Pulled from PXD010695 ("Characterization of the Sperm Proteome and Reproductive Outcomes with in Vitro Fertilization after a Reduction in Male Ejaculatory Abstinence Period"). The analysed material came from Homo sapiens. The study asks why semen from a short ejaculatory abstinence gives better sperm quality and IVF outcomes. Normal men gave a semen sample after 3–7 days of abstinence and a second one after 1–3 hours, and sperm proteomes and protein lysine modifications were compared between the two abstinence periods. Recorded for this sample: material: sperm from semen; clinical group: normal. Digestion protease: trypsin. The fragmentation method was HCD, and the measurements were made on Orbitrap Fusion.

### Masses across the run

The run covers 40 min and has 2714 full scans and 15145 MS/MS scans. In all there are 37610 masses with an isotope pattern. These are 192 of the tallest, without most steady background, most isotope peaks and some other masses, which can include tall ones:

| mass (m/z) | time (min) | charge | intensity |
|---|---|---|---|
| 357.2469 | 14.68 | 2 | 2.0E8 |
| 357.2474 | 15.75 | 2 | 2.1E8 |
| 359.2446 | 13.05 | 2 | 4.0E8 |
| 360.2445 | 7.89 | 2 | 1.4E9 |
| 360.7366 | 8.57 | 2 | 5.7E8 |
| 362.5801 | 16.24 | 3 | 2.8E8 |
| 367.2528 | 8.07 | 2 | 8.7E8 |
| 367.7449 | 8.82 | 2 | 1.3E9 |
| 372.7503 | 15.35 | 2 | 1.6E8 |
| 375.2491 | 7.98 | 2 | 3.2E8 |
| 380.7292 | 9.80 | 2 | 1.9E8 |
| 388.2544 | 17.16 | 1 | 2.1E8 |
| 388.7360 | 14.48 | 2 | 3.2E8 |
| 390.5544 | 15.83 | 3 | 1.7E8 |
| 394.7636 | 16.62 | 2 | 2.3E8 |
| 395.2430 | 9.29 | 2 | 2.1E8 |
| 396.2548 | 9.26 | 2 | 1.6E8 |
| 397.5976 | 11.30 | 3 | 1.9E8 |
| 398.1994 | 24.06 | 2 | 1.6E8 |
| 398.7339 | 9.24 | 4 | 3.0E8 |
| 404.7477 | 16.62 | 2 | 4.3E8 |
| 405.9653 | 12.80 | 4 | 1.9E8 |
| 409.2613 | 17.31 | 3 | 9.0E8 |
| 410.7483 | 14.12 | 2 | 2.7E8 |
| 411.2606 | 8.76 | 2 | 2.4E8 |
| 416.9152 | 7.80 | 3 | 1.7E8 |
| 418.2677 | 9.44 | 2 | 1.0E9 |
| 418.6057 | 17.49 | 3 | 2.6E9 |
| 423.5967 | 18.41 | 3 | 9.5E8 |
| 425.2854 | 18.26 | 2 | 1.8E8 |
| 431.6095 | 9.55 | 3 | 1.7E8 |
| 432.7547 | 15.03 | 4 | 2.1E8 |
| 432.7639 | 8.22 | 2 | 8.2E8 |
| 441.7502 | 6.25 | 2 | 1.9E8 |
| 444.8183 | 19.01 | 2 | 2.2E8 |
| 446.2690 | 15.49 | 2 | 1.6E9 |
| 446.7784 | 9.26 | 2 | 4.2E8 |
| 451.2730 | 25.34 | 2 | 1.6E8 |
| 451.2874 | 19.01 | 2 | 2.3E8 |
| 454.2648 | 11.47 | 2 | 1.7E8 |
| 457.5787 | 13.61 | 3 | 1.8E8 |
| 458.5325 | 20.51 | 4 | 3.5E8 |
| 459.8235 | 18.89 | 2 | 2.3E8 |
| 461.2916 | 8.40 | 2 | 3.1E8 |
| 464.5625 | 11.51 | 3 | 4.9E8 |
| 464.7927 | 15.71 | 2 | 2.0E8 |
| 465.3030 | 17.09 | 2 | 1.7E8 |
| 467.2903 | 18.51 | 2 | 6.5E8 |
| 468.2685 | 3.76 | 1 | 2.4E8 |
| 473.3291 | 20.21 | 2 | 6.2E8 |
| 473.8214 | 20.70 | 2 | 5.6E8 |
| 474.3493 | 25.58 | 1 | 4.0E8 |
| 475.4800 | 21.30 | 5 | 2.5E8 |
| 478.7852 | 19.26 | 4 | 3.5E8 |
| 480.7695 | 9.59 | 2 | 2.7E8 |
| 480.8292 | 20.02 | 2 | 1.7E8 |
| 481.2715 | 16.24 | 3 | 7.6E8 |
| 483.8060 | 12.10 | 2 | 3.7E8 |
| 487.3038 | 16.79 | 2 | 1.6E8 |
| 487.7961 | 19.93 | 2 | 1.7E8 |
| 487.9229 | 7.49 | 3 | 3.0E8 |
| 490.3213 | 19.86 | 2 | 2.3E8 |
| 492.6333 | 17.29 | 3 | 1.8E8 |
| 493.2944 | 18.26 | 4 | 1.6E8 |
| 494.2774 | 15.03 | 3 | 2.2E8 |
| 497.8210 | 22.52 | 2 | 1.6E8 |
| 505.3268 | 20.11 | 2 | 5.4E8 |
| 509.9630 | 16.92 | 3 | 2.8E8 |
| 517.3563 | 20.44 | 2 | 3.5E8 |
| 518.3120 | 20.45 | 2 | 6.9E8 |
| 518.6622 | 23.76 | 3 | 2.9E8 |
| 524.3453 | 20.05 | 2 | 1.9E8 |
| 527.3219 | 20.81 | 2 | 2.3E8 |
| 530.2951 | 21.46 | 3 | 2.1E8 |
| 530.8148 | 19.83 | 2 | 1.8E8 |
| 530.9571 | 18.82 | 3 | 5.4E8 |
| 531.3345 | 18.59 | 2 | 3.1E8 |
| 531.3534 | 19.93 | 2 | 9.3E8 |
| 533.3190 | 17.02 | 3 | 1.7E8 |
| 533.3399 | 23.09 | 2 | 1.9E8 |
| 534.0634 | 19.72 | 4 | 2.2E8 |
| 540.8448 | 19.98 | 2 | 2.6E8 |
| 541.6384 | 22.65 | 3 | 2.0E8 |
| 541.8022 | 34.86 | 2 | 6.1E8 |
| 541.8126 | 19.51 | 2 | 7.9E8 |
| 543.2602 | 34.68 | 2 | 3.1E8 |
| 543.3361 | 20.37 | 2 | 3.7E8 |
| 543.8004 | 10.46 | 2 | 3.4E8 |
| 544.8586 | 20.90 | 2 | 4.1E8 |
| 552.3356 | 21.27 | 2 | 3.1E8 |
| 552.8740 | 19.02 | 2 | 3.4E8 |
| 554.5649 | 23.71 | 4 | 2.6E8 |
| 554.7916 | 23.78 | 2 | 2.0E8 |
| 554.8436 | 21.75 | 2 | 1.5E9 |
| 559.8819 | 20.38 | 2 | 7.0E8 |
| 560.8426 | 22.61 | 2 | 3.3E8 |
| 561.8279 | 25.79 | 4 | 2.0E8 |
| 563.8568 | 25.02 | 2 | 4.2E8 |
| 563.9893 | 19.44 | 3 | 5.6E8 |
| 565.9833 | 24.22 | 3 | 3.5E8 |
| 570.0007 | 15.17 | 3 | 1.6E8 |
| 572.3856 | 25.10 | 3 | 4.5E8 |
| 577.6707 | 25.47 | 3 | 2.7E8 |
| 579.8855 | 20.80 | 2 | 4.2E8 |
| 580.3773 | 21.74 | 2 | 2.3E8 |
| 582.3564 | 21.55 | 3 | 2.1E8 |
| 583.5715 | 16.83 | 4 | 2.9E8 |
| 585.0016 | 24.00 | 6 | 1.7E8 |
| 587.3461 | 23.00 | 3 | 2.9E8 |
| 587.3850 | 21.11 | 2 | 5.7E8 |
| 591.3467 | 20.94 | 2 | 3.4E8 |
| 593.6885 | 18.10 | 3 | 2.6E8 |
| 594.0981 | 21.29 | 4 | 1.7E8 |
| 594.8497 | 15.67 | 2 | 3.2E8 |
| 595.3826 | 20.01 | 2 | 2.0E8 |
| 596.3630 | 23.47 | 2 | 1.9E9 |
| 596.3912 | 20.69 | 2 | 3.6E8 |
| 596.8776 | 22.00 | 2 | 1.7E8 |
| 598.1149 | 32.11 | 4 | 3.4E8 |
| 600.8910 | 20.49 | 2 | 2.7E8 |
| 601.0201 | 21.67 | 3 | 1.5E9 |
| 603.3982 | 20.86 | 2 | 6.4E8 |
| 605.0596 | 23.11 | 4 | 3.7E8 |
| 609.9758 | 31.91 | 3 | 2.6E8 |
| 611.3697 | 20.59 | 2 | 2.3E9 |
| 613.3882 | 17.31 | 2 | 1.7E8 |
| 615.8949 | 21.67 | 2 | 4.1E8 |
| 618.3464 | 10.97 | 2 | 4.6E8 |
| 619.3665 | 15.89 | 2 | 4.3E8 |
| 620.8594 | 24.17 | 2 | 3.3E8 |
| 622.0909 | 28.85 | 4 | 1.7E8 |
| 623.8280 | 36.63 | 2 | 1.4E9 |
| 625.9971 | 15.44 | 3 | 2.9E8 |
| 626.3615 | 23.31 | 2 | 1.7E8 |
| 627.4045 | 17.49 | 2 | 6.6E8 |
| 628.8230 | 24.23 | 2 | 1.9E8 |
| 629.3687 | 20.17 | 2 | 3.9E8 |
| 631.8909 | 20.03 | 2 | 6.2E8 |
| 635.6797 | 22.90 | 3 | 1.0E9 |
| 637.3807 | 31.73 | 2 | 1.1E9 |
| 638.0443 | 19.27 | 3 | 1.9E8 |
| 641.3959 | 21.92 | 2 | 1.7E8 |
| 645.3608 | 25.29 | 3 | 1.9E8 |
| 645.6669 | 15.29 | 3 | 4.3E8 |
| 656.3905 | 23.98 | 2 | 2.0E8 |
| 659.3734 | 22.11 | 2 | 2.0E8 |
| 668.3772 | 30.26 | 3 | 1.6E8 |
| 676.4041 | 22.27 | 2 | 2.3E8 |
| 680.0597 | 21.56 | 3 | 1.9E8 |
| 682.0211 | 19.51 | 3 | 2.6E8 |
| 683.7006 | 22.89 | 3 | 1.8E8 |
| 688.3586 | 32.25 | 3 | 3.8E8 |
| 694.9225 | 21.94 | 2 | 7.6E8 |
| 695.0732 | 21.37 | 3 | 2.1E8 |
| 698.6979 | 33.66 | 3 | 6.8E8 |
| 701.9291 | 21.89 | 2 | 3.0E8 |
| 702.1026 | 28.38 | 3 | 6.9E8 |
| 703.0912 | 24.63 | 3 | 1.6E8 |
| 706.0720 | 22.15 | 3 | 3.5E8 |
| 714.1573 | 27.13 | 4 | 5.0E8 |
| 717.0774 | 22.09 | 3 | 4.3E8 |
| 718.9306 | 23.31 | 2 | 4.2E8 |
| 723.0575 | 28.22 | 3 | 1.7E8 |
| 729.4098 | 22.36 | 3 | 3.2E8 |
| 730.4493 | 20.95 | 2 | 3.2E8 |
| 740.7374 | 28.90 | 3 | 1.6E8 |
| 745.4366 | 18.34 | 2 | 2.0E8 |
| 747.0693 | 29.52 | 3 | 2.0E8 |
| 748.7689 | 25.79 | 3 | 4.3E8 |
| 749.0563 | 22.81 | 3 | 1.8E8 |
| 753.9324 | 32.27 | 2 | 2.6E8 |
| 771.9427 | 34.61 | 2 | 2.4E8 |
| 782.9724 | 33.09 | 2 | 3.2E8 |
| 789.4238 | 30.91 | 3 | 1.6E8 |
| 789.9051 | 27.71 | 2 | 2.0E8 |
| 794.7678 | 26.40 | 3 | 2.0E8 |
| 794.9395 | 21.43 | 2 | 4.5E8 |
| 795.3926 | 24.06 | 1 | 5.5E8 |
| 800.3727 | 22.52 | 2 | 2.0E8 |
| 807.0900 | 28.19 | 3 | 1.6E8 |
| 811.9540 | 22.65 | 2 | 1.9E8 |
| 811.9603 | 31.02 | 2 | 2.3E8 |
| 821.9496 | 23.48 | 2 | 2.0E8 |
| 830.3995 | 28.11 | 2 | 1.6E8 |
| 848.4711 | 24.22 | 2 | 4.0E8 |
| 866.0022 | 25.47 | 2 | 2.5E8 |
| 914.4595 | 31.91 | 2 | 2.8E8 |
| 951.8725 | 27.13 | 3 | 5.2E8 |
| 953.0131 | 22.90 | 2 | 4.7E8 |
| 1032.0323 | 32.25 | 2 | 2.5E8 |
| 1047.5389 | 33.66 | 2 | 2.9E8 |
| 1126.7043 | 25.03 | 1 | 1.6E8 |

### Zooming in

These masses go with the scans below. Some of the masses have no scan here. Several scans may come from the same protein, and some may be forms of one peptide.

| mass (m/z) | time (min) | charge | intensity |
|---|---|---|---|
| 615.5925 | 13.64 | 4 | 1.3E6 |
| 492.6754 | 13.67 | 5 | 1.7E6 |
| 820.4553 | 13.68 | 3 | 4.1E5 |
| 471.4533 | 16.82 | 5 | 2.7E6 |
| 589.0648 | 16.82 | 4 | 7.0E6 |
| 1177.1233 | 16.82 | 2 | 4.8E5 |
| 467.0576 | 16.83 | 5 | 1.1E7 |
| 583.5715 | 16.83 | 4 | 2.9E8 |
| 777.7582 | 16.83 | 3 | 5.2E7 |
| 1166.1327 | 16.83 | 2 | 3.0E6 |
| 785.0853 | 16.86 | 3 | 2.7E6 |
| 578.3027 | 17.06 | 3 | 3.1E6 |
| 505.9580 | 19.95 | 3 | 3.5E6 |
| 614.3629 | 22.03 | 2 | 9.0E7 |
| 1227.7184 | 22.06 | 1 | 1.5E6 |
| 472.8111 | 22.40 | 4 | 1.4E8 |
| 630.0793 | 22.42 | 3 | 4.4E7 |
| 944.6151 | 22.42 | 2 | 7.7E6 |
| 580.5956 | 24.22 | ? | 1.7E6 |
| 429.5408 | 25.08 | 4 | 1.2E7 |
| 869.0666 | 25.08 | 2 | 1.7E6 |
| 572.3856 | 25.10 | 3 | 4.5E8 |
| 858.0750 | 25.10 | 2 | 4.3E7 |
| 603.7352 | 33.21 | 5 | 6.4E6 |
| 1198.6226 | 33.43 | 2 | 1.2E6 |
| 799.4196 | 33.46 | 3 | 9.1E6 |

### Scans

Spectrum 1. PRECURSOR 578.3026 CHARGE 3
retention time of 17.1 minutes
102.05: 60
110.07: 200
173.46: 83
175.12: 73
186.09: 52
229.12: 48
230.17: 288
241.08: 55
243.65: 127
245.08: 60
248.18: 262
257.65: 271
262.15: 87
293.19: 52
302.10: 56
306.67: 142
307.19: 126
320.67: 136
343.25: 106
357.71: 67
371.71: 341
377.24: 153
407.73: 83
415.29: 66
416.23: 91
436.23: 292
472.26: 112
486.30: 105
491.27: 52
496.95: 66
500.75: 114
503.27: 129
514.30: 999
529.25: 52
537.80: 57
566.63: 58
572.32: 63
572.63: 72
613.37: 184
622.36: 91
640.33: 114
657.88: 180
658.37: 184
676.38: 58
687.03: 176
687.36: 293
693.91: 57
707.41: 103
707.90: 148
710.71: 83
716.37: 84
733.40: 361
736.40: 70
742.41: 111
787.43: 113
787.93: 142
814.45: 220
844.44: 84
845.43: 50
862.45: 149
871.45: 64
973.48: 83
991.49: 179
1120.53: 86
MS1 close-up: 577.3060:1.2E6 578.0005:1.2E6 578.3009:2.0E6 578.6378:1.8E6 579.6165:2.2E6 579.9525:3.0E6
Ion assignments:
y4: 676.38
y5 +G: 733.40
y6 +E: 862.45
y7 +E: 991.49
y8 +E: 1120.53
b1 +[TMT6plex]-F: 377.24
b2 +H: 514.30
b2^2: 257.65
b3 +V: 613.37
b3^2: 307.19
b4 +E: 742.41
b4^2: 371.71
b5 +E: 871.45
b5^2: 436.23
b6^2 +E: 500.75
b9^2 +GK[TMT6plex]G: 736.40
y2-NH3: 245.08
y3-NH3: 302.10
y4-H2O: 658.37
y5-NH3: 716.37
y6-H2O: 844.44
y6-NH3: 845.43
y7-H2O: 973.48
a2: 486.30
precursor-NH3^3: 572.63
int GQ: 186.09
int VE: 229.12
int GK[TMT6plex]: 415.29
imm E: 102.05
imm H: 110.07
cleaved tag: 230.17
Peptide matches: {"[TMT6plex]-FHVEEEGK[TMT6plex]GQD": 0.99}

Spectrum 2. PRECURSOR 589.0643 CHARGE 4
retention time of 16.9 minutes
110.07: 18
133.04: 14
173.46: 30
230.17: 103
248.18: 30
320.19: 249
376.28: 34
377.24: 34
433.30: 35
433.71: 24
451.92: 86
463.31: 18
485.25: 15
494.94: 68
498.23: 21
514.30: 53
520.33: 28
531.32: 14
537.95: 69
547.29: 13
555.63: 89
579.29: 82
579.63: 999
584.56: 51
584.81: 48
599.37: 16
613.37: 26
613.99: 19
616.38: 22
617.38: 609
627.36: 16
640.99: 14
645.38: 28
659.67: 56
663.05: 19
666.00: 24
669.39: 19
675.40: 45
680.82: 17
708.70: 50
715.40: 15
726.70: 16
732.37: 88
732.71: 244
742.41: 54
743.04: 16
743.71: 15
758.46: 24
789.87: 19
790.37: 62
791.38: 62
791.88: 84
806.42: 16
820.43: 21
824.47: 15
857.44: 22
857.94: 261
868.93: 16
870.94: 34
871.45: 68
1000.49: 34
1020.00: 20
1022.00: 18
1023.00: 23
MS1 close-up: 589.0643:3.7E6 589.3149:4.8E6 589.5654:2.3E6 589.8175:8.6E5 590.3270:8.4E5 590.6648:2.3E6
Against scan 1, this peptide measures about 620.34 Da heavier. Recurring here: scan 1's b1, b2, b3, b4 and b5.
Ion assignments:
y1 +K[TMT6plex]: 376.28
y2 +G: 433.30
y3 +S: 520.33
y4 +P: 617.38
y9^3: 451.92
y10^3 +E: 494.94
y11^2 +E: 806.42
y11^3: 537.95
y12^2 +E: 870.94
y13^3 +V: 613.99
y14^3 +H: 659.67
b1 +[TMT6plex]-F: 377.24
b2 +H: 514.30
b3 +V: 613.37
b4 +E: 742.41
b5 +E: 871.45
b6 +E: 1000.49
b11^2: 868.93
b11^3: 579.63
b13^3 +PS: 640.99
y4-H2O: 599.37
precursor-H2O^4: 584.56
precursor-NH3^4: 584.81
imm H: 110.07
cleaved tag: 230.17
Peptide matches: {"[TMT6plex]-FHVEEEGK[TMT6plex]GQDPSGK[TMT6plex] with a sodium ion in place of a proton (+21.982 Da); the site is not settled": 0.90}

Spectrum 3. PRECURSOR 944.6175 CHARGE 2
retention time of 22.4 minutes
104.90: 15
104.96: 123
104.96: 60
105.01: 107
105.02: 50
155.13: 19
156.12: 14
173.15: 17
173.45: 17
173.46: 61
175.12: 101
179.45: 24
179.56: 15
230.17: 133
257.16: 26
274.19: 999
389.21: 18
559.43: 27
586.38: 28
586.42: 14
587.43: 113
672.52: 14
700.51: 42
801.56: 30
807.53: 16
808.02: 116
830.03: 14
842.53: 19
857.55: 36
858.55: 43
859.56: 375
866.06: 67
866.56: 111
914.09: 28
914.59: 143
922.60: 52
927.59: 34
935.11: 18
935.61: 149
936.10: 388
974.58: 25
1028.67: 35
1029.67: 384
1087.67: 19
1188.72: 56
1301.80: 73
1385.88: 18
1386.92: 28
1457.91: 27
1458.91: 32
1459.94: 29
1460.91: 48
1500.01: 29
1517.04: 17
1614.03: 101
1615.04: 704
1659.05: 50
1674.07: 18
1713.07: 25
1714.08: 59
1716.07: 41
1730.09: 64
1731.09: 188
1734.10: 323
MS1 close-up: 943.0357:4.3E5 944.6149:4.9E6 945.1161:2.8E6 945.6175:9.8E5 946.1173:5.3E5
Ion assignments:
y1 +R: 175.12
y2 +V: 274.19
y3 +D: 389.21
y5 +K[TMT6plex]L: 859.56
y6 +D: 974.58
y7 +L: 1087.67
y8 +T: 1188.72
y9 +L: 1301.80
b1 +[TMT6plex]-K[TMT6plex]: 587.43
b2 +L: 700.51
b3 +T: 801.56
b5 +LD: 1029.67
b6 +K[TMT6plex]: 1386.92
b7 +L: 1500.01
b8 +D: 1615.04
b8^2: 808.02
y2-NH3: 257.16
y5-NH3: 842.53
a1: 559.43
a2: 672.52
precursor-H2O^2: 935.61
precursor-NH3^2: 936.10
int LDK[TMT6plex]: 586.38
cleaved tag: 230.17
Peptide matches: {"[TMT6plex]-K[TMT6plex]LTLDK[TMT6plex]LDVR": 0.99}

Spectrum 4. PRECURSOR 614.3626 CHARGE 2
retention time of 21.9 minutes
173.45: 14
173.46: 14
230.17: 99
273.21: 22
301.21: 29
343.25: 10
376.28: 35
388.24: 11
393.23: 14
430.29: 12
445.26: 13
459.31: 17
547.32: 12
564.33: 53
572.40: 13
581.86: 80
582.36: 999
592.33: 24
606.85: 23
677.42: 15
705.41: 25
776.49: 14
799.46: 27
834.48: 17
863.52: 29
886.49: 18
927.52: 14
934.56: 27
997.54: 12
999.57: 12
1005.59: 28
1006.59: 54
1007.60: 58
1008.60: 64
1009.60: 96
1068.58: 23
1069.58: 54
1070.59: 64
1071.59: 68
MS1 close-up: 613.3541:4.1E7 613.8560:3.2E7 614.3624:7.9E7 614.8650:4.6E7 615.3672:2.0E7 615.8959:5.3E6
Ion assignments:
y1 +K[TMT6plex]: 376.28
y6: 927.52
b1 +[TMT6plex]-A: 301.21
b2 +S: 388.24
b3 +G: 445.26
b4 +F: 592.33
b5 +L: 705.41
y2-CH4SO: 459.31
y3-CH4SO: 572.40
y5-CH4SO: 776.49
y6-CH4SO: 863.52
a1: 273.21
a4: 564.33
a5: 677.42
precursor-CH4SO^2: 582.36
cleaved tag: 230.17
Peptide matches: {"[TMT6plex]-ASGFLM[Oxidation]K[TMT6plex]": 0.90}

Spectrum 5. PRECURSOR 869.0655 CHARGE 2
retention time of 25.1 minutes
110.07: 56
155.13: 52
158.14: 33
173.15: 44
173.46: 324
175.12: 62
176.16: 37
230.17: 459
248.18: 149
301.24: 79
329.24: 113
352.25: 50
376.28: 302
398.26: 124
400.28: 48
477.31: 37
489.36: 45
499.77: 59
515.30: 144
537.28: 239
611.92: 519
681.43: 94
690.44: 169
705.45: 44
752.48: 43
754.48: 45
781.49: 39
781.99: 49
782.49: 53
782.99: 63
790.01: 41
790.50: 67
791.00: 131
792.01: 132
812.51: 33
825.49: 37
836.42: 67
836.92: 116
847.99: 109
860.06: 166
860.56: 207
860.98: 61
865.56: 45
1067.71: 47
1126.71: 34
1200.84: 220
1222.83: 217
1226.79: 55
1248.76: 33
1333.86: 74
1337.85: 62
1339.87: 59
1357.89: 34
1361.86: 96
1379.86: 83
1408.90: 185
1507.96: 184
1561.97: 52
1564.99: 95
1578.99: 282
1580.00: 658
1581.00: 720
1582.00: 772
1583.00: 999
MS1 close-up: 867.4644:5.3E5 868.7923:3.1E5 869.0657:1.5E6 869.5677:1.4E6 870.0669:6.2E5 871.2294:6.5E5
Ion assignments: nothing assigned
Peptide matches: unknown

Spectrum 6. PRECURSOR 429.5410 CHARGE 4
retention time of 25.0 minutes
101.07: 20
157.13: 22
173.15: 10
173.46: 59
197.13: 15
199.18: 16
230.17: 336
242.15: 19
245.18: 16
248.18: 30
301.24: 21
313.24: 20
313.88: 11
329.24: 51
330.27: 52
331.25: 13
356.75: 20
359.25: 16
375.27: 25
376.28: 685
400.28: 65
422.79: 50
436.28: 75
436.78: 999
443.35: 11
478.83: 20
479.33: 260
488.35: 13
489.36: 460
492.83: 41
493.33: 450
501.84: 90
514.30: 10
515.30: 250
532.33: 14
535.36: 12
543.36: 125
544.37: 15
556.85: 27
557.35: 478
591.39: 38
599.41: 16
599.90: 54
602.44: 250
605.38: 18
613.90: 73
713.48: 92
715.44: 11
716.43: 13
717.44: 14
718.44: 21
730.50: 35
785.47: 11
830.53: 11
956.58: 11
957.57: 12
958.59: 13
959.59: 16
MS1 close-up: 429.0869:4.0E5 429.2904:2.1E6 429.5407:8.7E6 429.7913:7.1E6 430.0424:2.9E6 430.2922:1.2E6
Ion assignments:
y1 +K[TMT6plex]: 376.28
y2 +I: 489.36
y2^2: 245.18
y3 +L: 602.44
y4 +Q: 730.50
b1 +[TMT6plex]-V: 329.24
b2 +A: 400.28
b3 +D: 515.30
b4^2 +K[TMT6plex]: 436.78
b5^2 +I: 493.33
b6^2 +Q: 557.35
b7^2 +L: 613.90
y1-NH3: 359.25
y4-NH3: 713.48
b7-NH3^2: 605.38
a1: 301.24
int IQ: 242.15
int K[TMT6plex]IQ: 599.41
imm Q: 101.07
cleaved tag: 230.17
Peptide matches: {"[TMT6plex]-VADK[TMT6plex]IQLIK[TMT6plex]": 0.99}

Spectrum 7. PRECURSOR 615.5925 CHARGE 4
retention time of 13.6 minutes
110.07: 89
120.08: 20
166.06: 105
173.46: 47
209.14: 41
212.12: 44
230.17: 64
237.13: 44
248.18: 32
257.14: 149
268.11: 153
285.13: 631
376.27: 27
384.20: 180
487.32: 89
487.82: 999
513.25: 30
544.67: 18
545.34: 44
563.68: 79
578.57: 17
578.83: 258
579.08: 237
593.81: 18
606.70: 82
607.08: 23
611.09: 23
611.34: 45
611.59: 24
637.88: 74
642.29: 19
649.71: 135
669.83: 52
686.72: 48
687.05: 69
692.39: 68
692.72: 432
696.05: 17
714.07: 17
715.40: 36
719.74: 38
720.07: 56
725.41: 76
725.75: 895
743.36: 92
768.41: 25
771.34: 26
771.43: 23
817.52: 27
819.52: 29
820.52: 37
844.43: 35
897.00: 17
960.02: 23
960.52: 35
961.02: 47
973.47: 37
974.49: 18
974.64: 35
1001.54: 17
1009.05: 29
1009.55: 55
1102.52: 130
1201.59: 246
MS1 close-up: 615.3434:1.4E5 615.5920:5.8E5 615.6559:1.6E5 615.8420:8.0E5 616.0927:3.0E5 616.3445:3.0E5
Ion assignments:
y1 +K[TMT6plex]: 376.27
y5: 974.64
y5^2: 487.82
y6^2 +D: 545.34
y8^2 +GQ: 637.88
y9^3 +K[TMT6plex]: 544.67
y10^3 +G: 563.68
y11^3 +E: 606.70
y12^3 +E: 649.71
y13^3 +E: 692.72
y14^3 +V: 725.75
y15^3 +H: 771.43
y15^4: 578.83
b2 +FH: 285.13
b3 +V: 384.20
b4 +E: 513.25
b5 +E: 642.29
b6 +E: 771.34
b11^2: 743.36
a2: 257.14
precursor-H2O^4: 611.09
precursor-NH3^4: 611.34
int HV-CO: 209.14
int HV: 237.13
imm H: 110.07
imm F: 120.08
cleaved tag: 230.17
y15^4 isotope: 579.08
precursor-NH3^4 isotope: 611.59
Peptide matches: {"FHVEEEGK[TMT6plex]GQDPSGK[TMT6plex]K[TMT6plex]": 0.99}

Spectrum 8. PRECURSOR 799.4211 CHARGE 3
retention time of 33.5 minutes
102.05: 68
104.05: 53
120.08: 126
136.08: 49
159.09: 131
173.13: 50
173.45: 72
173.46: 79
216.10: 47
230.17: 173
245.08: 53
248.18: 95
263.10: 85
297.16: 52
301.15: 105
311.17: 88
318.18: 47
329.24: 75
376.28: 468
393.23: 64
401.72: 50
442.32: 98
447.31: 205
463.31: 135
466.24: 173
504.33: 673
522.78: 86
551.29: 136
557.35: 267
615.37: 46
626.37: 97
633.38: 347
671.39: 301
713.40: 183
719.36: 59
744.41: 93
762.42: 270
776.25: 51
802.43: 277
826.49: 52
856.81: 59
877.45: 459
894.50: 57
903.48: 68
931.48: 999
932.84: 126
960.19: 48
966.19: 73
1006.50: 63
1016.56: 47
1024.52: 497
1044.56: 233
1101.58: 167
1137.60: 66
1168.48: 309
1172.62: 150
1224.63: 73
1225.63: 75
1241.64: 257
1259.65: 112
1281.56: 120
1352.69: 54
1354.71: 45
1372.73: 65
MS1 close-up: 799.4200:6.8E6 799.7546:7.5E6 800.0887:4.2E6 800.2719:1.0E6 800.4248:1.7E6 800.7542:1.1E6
Ion assignments:
y1 +K[TMT6plex]: 376.28
y2 +A: 447.31
y3 +G: 504.33
y4 +E: 633.38
y5 +E: 762.42
y6 +D: 877.45
y7 +F: 1024.52
y8 +L: 1137.60
y9 +S: 1224.63
y11 +GA: 1352.69
b1 +[TMT6plex]-V: 329.24
b2 +L: 442.32
b3 +N[Deamidated]: 557.35
b4 +N: 671.39
b5 +M: 802.43
b6 +E: 931.48
b7 +I: 1044.56
b8 +G: 1101.58
b9 +A: 1172.62
b10 +S: 1259.65
b11 +L: 1372.73
y4-H2O: 615.37
y5-H2O: 744.41
y7-H2O: 1006.50
b10-H2O: 1241.64
b11-H2O: 1354.71
a6: 903.48
a7: 1016.56
int GAS: 216.10
int DE: 245.08
int FD: 263.10
imm E: 102.05
imm M: 104.05
imm F: 120.08
cleaved tag: 230.17
y9 isotope: 1225.63
Peptide matches: {"[TMT6plex]-VLN[Deamidated]NMEIGASLFDEEGAK[TMT6plex]": 0.98}

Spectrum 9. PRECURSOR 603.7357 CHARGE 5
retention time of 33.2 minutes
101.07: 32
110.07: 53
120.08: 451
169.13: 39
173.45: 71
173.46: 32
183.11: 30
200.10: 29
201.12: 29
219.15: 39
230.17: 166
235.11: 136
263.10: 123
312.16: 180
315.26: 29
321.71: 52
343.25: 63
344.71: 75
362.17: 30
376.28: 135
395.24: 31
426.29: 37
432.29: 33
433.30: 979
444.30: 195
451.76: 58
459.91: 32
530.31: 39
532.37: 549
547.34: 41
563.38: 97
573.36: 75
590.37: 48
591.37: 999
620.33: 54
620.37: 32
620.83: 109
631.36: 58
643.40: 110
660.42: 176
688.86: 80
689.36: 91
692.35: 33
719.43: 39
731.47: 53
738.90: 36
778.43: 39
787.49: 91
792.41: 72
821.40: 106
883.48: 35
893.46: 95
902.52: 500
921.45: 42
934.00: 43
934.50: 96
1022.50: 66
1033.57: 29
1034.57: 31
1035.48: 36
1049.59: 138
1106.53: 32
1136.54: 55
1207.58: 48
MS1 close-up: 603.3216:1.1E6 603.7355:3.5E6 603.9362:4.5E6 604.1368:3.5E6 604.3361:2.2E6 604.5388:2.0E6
Ion assignments:
y1 +K[TMT6plex]: 376.28
y2 +G: 433.30
y3 +V: 532.37
y4 +Q: 660.42
y5 +A: 731.47
y12^2: 883.48
y13^2 +T: 934.00
b1 +[TMT6plex]-I: 343.25
b2 +T: 444.30
b3 +F: 591.37
b5 +PV: 787.49
b6 +D: 902.52
b7 +F: 1049.59
y4-NH3: 643.40
b2-H2O: 426.29
b3-H2O: 573.36
a1: 315.26
a3: 563.38
int VT-H2O: 183.11
int AQ: 200.10
int VT: 201.12
int DF-CO: 235.11
int DF: 263.10
int PVD: 312.16
int VDF: 362.17
int GDK[TMT6plex]: 530.31
int TGDK[TMT6plex]: 631.36
imm Q: 101.07
imm F: 120.08
cleaved tag: 230.17
y13^2 isotope: 934.50
Peptide matches: {"[TMT6plex]-ITFPVDFVTGDK[TMT6plex]FDENAQVGK[TMT6plex]": 0.99}

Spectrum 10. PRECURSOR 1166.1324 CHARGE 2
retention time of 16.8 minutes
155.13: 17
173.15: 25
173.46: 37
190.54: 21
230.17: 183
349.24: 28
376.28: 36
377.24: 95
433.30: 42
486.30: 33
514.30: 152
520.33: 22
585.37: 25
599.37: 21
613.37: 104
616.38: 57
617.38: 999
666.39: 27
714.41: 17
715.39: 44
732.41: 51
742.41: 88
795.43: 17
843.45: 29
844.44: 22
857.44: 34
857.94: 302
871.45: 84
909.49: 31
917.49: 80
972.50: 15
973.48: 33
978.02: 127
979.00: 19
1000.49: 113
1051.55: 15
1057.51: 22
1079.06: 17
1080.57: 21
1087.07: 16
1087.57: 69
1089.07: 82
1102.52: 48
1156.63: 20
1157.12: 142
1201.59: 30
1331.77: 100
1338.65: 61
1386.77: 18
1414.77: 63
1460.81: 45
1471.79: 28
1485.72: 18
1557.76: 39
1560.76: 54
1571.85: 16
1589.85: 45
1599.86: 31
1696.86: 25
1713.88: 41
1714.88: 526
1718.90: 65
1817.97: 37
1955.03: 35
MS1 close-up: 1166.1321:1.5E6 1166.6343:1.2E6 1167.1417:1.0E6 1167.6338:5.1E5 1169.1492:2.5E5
Against scan 2, this peptide measures about 21.98 Da lighter. The peaks in common include that scan's b3, b4, b5, b6, y1, y2, y3 and y4. Moved by the same mass, divided by the ion's charge: scan 2's b11^2 to 857.94, y11^2 to 795.43.
Ion assignments:
y1 +K[TMT6plex]: 376.28
y2 +G: 433.30
y3 +S: 520.33
y4 +P: 617.38
y5 +D: 732.41
y7 +GQ: 917.49
y9 +GK[TMT6plex]: 1331.77
y9^2: 666.39
y10 +E: 1460.81
y11 +E: 1589.85
y11^2: 795.43
y12 +E: 1718.90
y13 +V: 1817.97
y13^2: 909.49
y14 +H: 1955.03
y14^2: 978.02
b1 +[TMT6plex]-F: 377.24
b2 +H: 514.30
b3 +V: 613.37
b4 +E: 742.41
b5 +E: 871.45
b6 +E: 1000.49
b7 +G: 1057.51
b8 +K[TMT6plex]: 1414.77
b9 +G: 1471.79
b10 +Q: 1599.86
b11 +D: 1714.88
b11^2: 857.94
y4-H2O: 599.37
y5-H2O: 714.41
y11-H2O: 1571.85
b11-H2O: 1696.86
a1: 349.24
a2: 486.30
a3: 585.37
a5: 843.45
a6: 972.50
a8: 1386.77
precursor-H2O^2: 1157.12
cleaved tag: 230.17
Peptide matches: {"[TMT6plex]-FHVEEEGK[TMT6plex]GQDPSGK[TMT6plex]": 0.99}

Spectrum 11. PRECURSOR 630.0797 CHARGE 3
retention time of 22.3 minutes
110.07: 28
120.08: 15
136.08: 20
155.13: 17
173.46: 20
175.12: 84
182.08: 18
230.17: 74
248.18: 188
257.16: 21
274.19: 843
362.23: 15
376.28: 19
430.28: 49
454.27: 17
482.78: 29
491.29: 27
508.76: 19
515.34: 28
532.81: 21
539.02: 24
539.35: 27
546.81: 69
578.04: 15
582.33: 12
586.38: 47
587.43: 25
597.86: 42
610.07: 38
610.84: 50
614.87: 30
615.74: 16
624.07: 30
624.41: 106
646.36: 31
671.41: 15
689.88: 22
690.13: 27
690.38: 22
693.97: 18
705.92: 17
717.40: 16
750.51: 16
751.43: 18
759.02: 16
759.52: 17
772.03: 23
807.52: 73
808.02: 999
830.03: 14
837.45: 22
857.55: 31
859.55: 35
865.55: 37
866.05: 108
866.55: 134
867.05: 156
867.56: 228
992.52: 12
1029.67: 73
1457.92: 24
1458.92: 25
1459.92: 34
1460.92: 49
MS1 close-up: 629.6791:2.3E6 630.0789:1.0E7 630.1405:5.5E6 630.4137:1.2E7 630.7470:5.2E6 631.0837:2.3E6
The same neutral mass as scan 3, at another charge and at about the same time. Shared peaks include scan 3's b1, b5, b8^2, y1, y2 and y5.
Ion assignments:
y1 +R: 175.12
y2 +V: 274.19
y5 +K[TMT6plex]LD: 859.55
y5^2: 430.28
b1 +[TMT6plex]-K[TMT6plex]: 587.43
b5: 1029.67
b5^2: 515.34
b6^2 +K[TMT6plex]: 693.97
b7^2 +L: 750.51
b8^2 +D: 808.02
b9^2 +V: 857.55
y2-NH3: 257.16
precursor-H2O^3: 624.07
precursor-NH3^3: 624.41
int LDK[TMT6plex]: 586.38
cleaved tag: 230.17
Peptide matches: {"[TMT6plex]-K[TMT6plex]LTLDK[TMT6plex]LDVR": 0.99}

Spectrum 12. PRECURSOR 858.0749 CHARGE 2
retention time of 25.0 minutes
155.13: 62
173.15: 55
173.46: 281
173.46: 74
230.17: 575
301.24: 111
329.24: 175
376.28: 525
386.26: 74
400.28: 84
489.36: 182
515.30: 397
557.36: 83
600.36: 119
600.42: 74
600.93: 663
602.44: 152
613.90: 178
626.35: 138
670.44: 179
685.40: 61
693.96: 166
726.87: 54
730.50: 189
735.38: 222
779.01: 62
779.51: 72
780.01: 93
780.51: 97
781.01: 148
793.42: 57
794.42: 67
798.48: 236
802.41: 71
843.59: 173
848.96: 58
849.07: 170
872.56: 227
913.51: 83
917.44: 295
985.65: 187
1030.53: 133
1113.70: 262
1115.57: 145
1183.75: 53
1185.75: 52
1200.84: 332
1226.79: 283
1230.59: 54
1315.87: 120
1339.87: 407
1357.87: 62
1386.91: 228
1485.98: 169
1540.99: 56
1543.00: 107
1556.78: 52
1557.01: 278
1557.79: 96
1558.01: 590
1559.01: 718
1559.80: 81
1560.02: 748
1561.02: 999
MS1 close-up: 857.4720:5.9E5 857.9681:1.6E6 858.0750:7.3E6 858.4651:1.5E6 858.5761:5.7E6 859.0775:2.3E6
Same neutral mass as scan 6, in a different charge state and at about the same time. Shared peaks include scan 6's b2, b3, b6^2, b7^2, y1, y2, y3 and y4.
Ion assignments:
y1 +K[TMT6plex]: 376.28
y2 +I: 489.36
y3 +L: 602.44
y4 +Q: 730.50
y5 +I: 843.59
y6 +K[TMT6plex]: 1200.84
y6^2: 600.93
y7 +D: 1315.87
y8 +A: 1386.91
y8^2: 693.96
b1 +[TMT6plex]-V: 329.24
b2 +A: 400.28
b3 +D: 515.30
b4 +K[TMT6plex]: 872.56
b5 +I: 985.65
b6 +Q: 1113.70
b6^2: 557.36
b7 +L: 1226.79
b7^2: 613.90
b8 +I: 1339.87
b8^2: 670.44
a1: 301.24
precursor-H2O^2: 849.07
cleaved tag: 230.17
Peptide matches: {"[TMT6plex]-VADK[TMT6plex]IQLIK[TMT6plex]": 0.99}

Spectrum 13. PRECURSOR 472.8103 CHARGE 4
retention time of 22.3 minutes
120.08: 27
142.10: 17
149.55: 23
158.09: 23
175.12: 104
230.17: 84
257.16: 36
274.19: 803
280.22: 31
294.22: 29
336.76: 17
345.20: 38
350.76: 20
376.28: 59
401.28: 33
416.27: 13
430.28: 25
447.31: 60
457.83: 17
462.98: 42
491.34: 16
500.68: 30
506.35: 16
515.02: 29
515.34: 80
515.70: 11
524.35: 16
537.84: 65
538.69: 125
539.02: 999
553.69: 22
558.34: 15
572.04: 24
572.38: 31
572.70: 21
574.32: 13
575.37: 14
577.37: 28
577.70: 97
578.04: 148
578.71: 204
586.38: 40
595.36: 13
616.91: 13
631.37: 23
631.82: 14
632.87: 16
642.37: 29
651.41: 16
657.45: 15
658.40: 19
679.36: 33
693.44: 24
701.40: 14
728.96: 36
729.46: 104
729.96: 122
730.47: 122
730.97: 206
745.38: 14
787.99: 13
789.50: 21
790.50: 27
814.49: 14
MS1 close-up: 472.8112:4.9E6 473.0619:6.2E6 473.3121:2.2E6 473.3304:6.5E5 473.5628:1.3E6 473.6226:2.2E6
The same neutral mass as scan 11, at another charge and at about the same time. Shared peaks include that scan's b5^2, y1, y2 and y5^2.
Ion assignments:
y1 +R: 175.12
y2 +V: 274.19
y5^2 +K[TMT6plex]LD: 430.28
y9^2: 651.41
b1^2 +[TMT6plex]-K[TMT6plex]: 294.22
b2^2 +L: 350.76
b3^2 +T: 401.28
b4^2 +L: 457.83
b5^2 +D: 515.34
b6^3 +K[TMT6plex]: 462.98
b7^3 +L: 500.68
b8^3 +D: 539.02
b9^3 +V: 572.04
y1-NH3: 158.09
y2-NH3: 257.16
int LDK[TMT6plex]: 586.38
int DK[TMT6plex]LD: 701.40
cleaved tag: 230.17
b9^3 isotope: 572.38
Peptide matches: {"[TMT6plex]-K[TMT6plex]LTLDK[TMT6plex]LDVR": 0.99}

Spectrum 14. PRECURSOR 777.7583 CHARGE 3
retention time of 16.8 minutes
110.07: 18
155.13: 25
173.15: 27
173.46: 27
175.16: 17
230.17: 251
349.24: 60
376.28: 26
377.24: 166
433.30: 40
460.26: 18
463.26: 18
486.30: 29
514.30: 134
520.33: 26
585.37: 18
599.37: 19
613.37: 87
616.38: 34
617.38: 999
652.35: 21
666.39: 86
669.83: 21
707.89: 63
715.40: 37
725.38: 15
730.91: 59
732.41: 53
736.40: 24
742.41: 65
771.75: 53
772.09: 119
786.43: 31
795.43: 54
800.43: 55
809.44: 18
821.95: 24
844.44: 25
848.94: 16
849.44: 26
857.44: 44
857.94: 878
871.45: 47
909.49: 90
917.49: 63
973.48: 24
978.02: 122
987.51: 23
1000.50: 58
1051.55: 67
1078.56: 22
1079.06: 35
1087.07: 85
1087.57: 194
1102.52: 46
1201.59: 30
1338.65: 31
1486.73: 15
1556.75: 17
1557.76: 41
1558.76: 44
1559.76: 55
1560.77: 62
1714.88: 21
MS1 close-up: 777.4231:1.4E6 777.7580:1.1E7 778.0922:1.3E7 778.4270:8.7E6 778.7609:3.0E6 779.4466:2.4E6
Same neutral mass as scan 10, at another charge and at about the same time. Recurring here: that scan's y3, y4, y5, y7, y9^2, y11^2, y13^2 and y14^2.
Ion assignments:
y1 +K[TMT6plex]: 376.28
y2 +G: 433.30
y3 +S: 520.33
y4 +P: 617.38
y5 +D: 732.41
y7 +GQ: 917.49
y9^2 +GK[TMT6plex]: 666.39
y10^2 +E: 730.91
y11^2 +E: 795.43
y13^2 +VE: 909.49
y14^2 +H: 978.02
y14^3: 652.35
b1 +[TMT6plex]-F: 377.24
b2 +H: 514.30
b3 +V: 613.37
b4 +E: 742.41
b5 +E: 871.45
b6 +E: 1000.50
b8^2 +GK[TMT6plex]: 707.89
b9^2 +G: 736.40
b10^2 +Q: 800.43
b11 +D: 1714.88
b11^2: 857.94
y4-H2O: 599.37
y11-H2O^2: 786.43
b11-H2O^2: 848.94
b11-NH3^2: 849.44
a1: 349.24
a2: 486.30
a3: 585.37
precursor-H2O^3: 771.75
precursor-NH3^3: 772.09
imm H: 110.07
cleaved tag: 230.17
Peptide matches: {"[TMT6plex]-FHVEEEGK[TMT6plex]GQDPSGK[TMT6plex]": 0.99}

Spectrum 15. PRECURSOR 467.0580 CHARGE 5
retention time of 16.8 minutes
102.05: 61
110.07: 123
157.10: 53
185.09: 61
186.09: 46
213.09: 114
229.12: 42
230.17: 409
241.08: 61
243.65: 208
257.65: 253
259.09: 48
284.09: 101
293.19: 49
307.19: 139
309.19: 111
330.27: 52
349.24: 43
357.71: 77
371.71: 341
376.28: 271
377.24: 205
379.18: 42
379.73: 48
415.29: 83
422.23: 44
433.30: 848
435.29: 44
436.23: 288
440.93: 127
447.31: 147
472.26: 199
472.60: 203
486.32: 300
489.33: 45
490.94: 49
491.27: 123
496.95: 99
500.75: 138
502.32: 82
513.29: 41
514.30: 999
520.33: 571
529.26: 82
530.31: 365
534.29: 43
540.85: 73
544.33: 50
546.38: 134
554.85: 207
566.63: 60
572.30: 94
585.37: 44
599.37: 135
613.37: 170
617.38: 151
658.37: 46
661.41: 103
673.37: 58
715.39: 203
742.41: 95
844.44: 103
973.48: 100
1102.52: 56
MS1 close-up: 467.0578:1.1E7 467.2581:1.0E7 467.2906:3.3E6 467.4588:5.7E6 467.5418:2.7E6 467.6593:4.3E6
The same neutral mass as scan 14, in a different charge state and at about the same time. Shared peaks include that scan's b1, b2, b3, b4, y1, y2, y3 and y4.
Ion assignments:
y1 +K[TMT6plex]: 376.28
y2 +G: 433.30
y3 +S: 520.33
y4 +P: 617.38
y4^2: 309.19
b1 +[TMT6plex]-F: 377.24
b2 +H: 514.30
b2^2: 257.65
b3 +V: 613.37
b3^2: 307.19
b4 +E: 742.41
b4^2: 371.71
b5^2 +E: 436.23
b6^2 +E: 500.75
b7^2 +G: 529.26
b8^3 +K[TMT6plex]: 472.26
b9^3 +G: 491.27
b11^3 +QD: 572.30
y2-H2O: 415.29
y3-H2O: 502.32
y4-H2O: 599.37
a1: 349.24
a3: 585.37
int PS-CO: 157.10
int PS: 185.09
int GQ: 186.09
int DP: 213.09
int VE: 229.12
int EE-H2O: 241.08
int EE: 259.09
int EGK[TMT6plex]: 544.33
int K[TMT6plex]GQD: 658.37
int EEGK[TMT6plex]: 673.37
imm E: 102.05
imm H: 110.07
cleaved tag: 230.17
b8^3 isotope: 472.60
Peptide matches: {"[TMT6plex]-FHVEEEGK[TMT6plex]GQDPSGK[TMT6plex]": 0.99}

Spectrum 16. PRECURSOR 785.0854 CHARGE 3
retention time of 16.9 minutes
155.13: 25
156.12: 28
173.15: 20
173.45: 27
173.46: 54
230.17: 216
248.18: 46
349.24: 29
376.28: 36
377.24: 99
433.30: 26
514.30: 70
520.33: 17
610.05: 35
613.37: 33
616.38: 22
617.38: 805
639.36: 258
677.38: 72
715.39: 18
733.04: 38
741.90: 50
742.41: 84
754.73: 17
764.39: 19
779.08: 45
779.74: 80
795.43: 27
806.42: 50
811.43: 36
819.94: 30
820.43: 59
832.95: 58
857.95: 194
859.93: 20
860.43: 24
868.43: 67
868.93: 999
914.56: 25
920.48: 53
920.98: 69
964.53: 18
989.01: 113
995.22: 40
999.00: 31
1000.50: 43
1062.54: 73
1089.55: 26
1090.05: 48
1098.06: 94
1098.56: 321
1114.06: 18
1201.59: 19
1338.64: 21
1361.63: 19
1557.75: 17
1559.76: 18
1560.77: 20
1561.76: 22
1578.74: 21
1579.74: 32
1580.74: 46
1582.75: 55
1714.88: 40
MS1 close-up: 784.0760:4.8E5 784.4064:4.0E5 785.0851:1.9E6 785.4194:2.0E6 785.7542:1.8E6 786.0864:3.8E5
Ion assignments: nothing assigned
Peptide matches: not identified

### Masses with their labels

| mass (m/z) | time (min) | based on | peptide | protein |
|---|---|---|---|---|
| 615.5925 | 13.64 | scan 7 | FHVEEEGK[TMT6plex]GQDPSGK[TMT6plex]K[TMT6plex] | PGK2 |
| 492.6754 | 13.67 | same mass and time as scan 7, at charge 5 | FHVEEEGK[TMT6plex]GQDPSGK[TMT6plex]K[TMT6plex] | PGK2 |
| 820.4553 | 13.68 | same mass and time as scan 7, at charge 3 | FHVEEEGK[TMT6plex]GQDPSGK[TMT6plex]K[TMT6plex] | PGK2 |
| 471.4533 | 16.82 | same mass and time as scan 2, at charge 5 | [TMT6plex]-FHVEEEGK[TMT6plex]GQDPSGK[TMT6plex], carrying a sodium ion in place of a proton (+21.982 Da) at an undetermined site | PGK2 |
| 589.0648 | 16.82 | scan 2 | [TMT6plex]-FHVEEEGK[TMT6plex]GQDPSGK[TMT6plex] + a sodium ion in place of a proton (+21.982 Da) (site open) | PGK2 |
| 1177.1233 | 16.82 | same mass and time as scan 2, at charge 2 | [TMT6plex]-FHVEEEGK[TMT6plex]GQDPSGK[TMT6plex] + a sodium ion in place of a proton (+21.982 Da) (site open) | PGK2 |
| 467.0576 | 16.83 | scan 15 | [TMT6plex]-FHVEEEGK[TMT6plex]GQDPSGK[TMT6plex] | PGK2 |
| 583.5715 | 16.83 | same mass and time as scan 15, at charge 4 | [TMT6plex]-FHVEEEGK[TMT6plex]GQDPSGK[TMT6plex] | PGK2 |
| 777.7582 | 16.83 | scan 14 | [TMT6plex]-FHVEEEGK[TMT6plex]GQDPSGK[TMT6plex] | PGK2 |
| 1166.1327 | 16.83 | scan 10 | [TMT6plex]-FHVEEEGK[TMT6plex]GQDPSGK[TMT6plex] | PGK2 |
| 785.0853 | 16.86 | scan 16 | no label | - |
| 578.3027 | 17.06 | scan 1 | [TMT6plex]-FHVEEEGK[TMT6plex]GQD | PGK2 |
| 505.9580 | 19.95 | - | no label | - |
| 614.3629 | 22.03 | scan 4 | [TMT6plex]-ASGFLM[Oxidation]K[TMT6plex] | PGK2 |
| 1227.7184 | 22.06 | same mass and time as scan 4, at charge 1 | [TMT6plex]-ASGFLM[Oxidation]K[TMT6plex] | PGK2 |
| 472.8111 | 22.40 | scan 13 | [TMT6plex]-K[TMT6plex]LTLDK[TMT6plex]LDVR | PGK2 |
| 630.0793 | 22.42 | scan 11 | [TMT6plex]-K[TMT6plex]LTLDK[TMT6plex]LDVR | PGK2 |
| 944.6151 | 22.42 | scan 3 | [TMT6plex]-K[TMT6plex]LTLDK[TMT6plex]LDVR | PGK2 |
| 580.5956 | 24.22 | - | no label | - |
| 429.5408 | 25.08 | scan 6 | [TMT6plex]-VADK[TMT6plex]IQLIK[TMT6plex] | PGK2 |
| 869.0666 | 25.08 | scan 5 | no label | - |
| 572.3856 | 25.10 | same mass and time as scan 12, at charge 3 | [TMT6plex]-VADK[TMT6plex]IQLIK[TMT6plex] | PGK2 |
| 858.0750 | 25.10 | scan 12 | [TMT6plex]-VADK[TMT6plex]IQLIK[TMT6plex] | PGK2 |
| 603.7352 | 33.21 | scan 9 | [TMT6plex]-ITFPVDFVTGDK[TMT6plex]FDENAQVGK[TMT6plex] | PGK2 |
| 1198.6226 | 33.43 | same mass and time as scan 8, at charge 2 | [TMT6plex]-VLN[Deamidated]NMEIGASLFDEEGAK[TMT6plex] | PGK2 |
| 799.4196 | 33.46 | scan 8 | [TMT6plex]-VLN[Deamidated]NMEIGASLFDEEGAK[TMT6plex] | PGK2 |

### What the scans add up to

- Scans 1, 2, 3, 4, 6, 7, 8, 9, 10, 11, 12, 13, 14 and 15: 8 peptides of Phosphoglycerate kinase 2 (PGK2, P07205). These scans cover residues 6-15, 124-139, 185-191, 217-225, 247-264 and 280-300 of its 417 residues.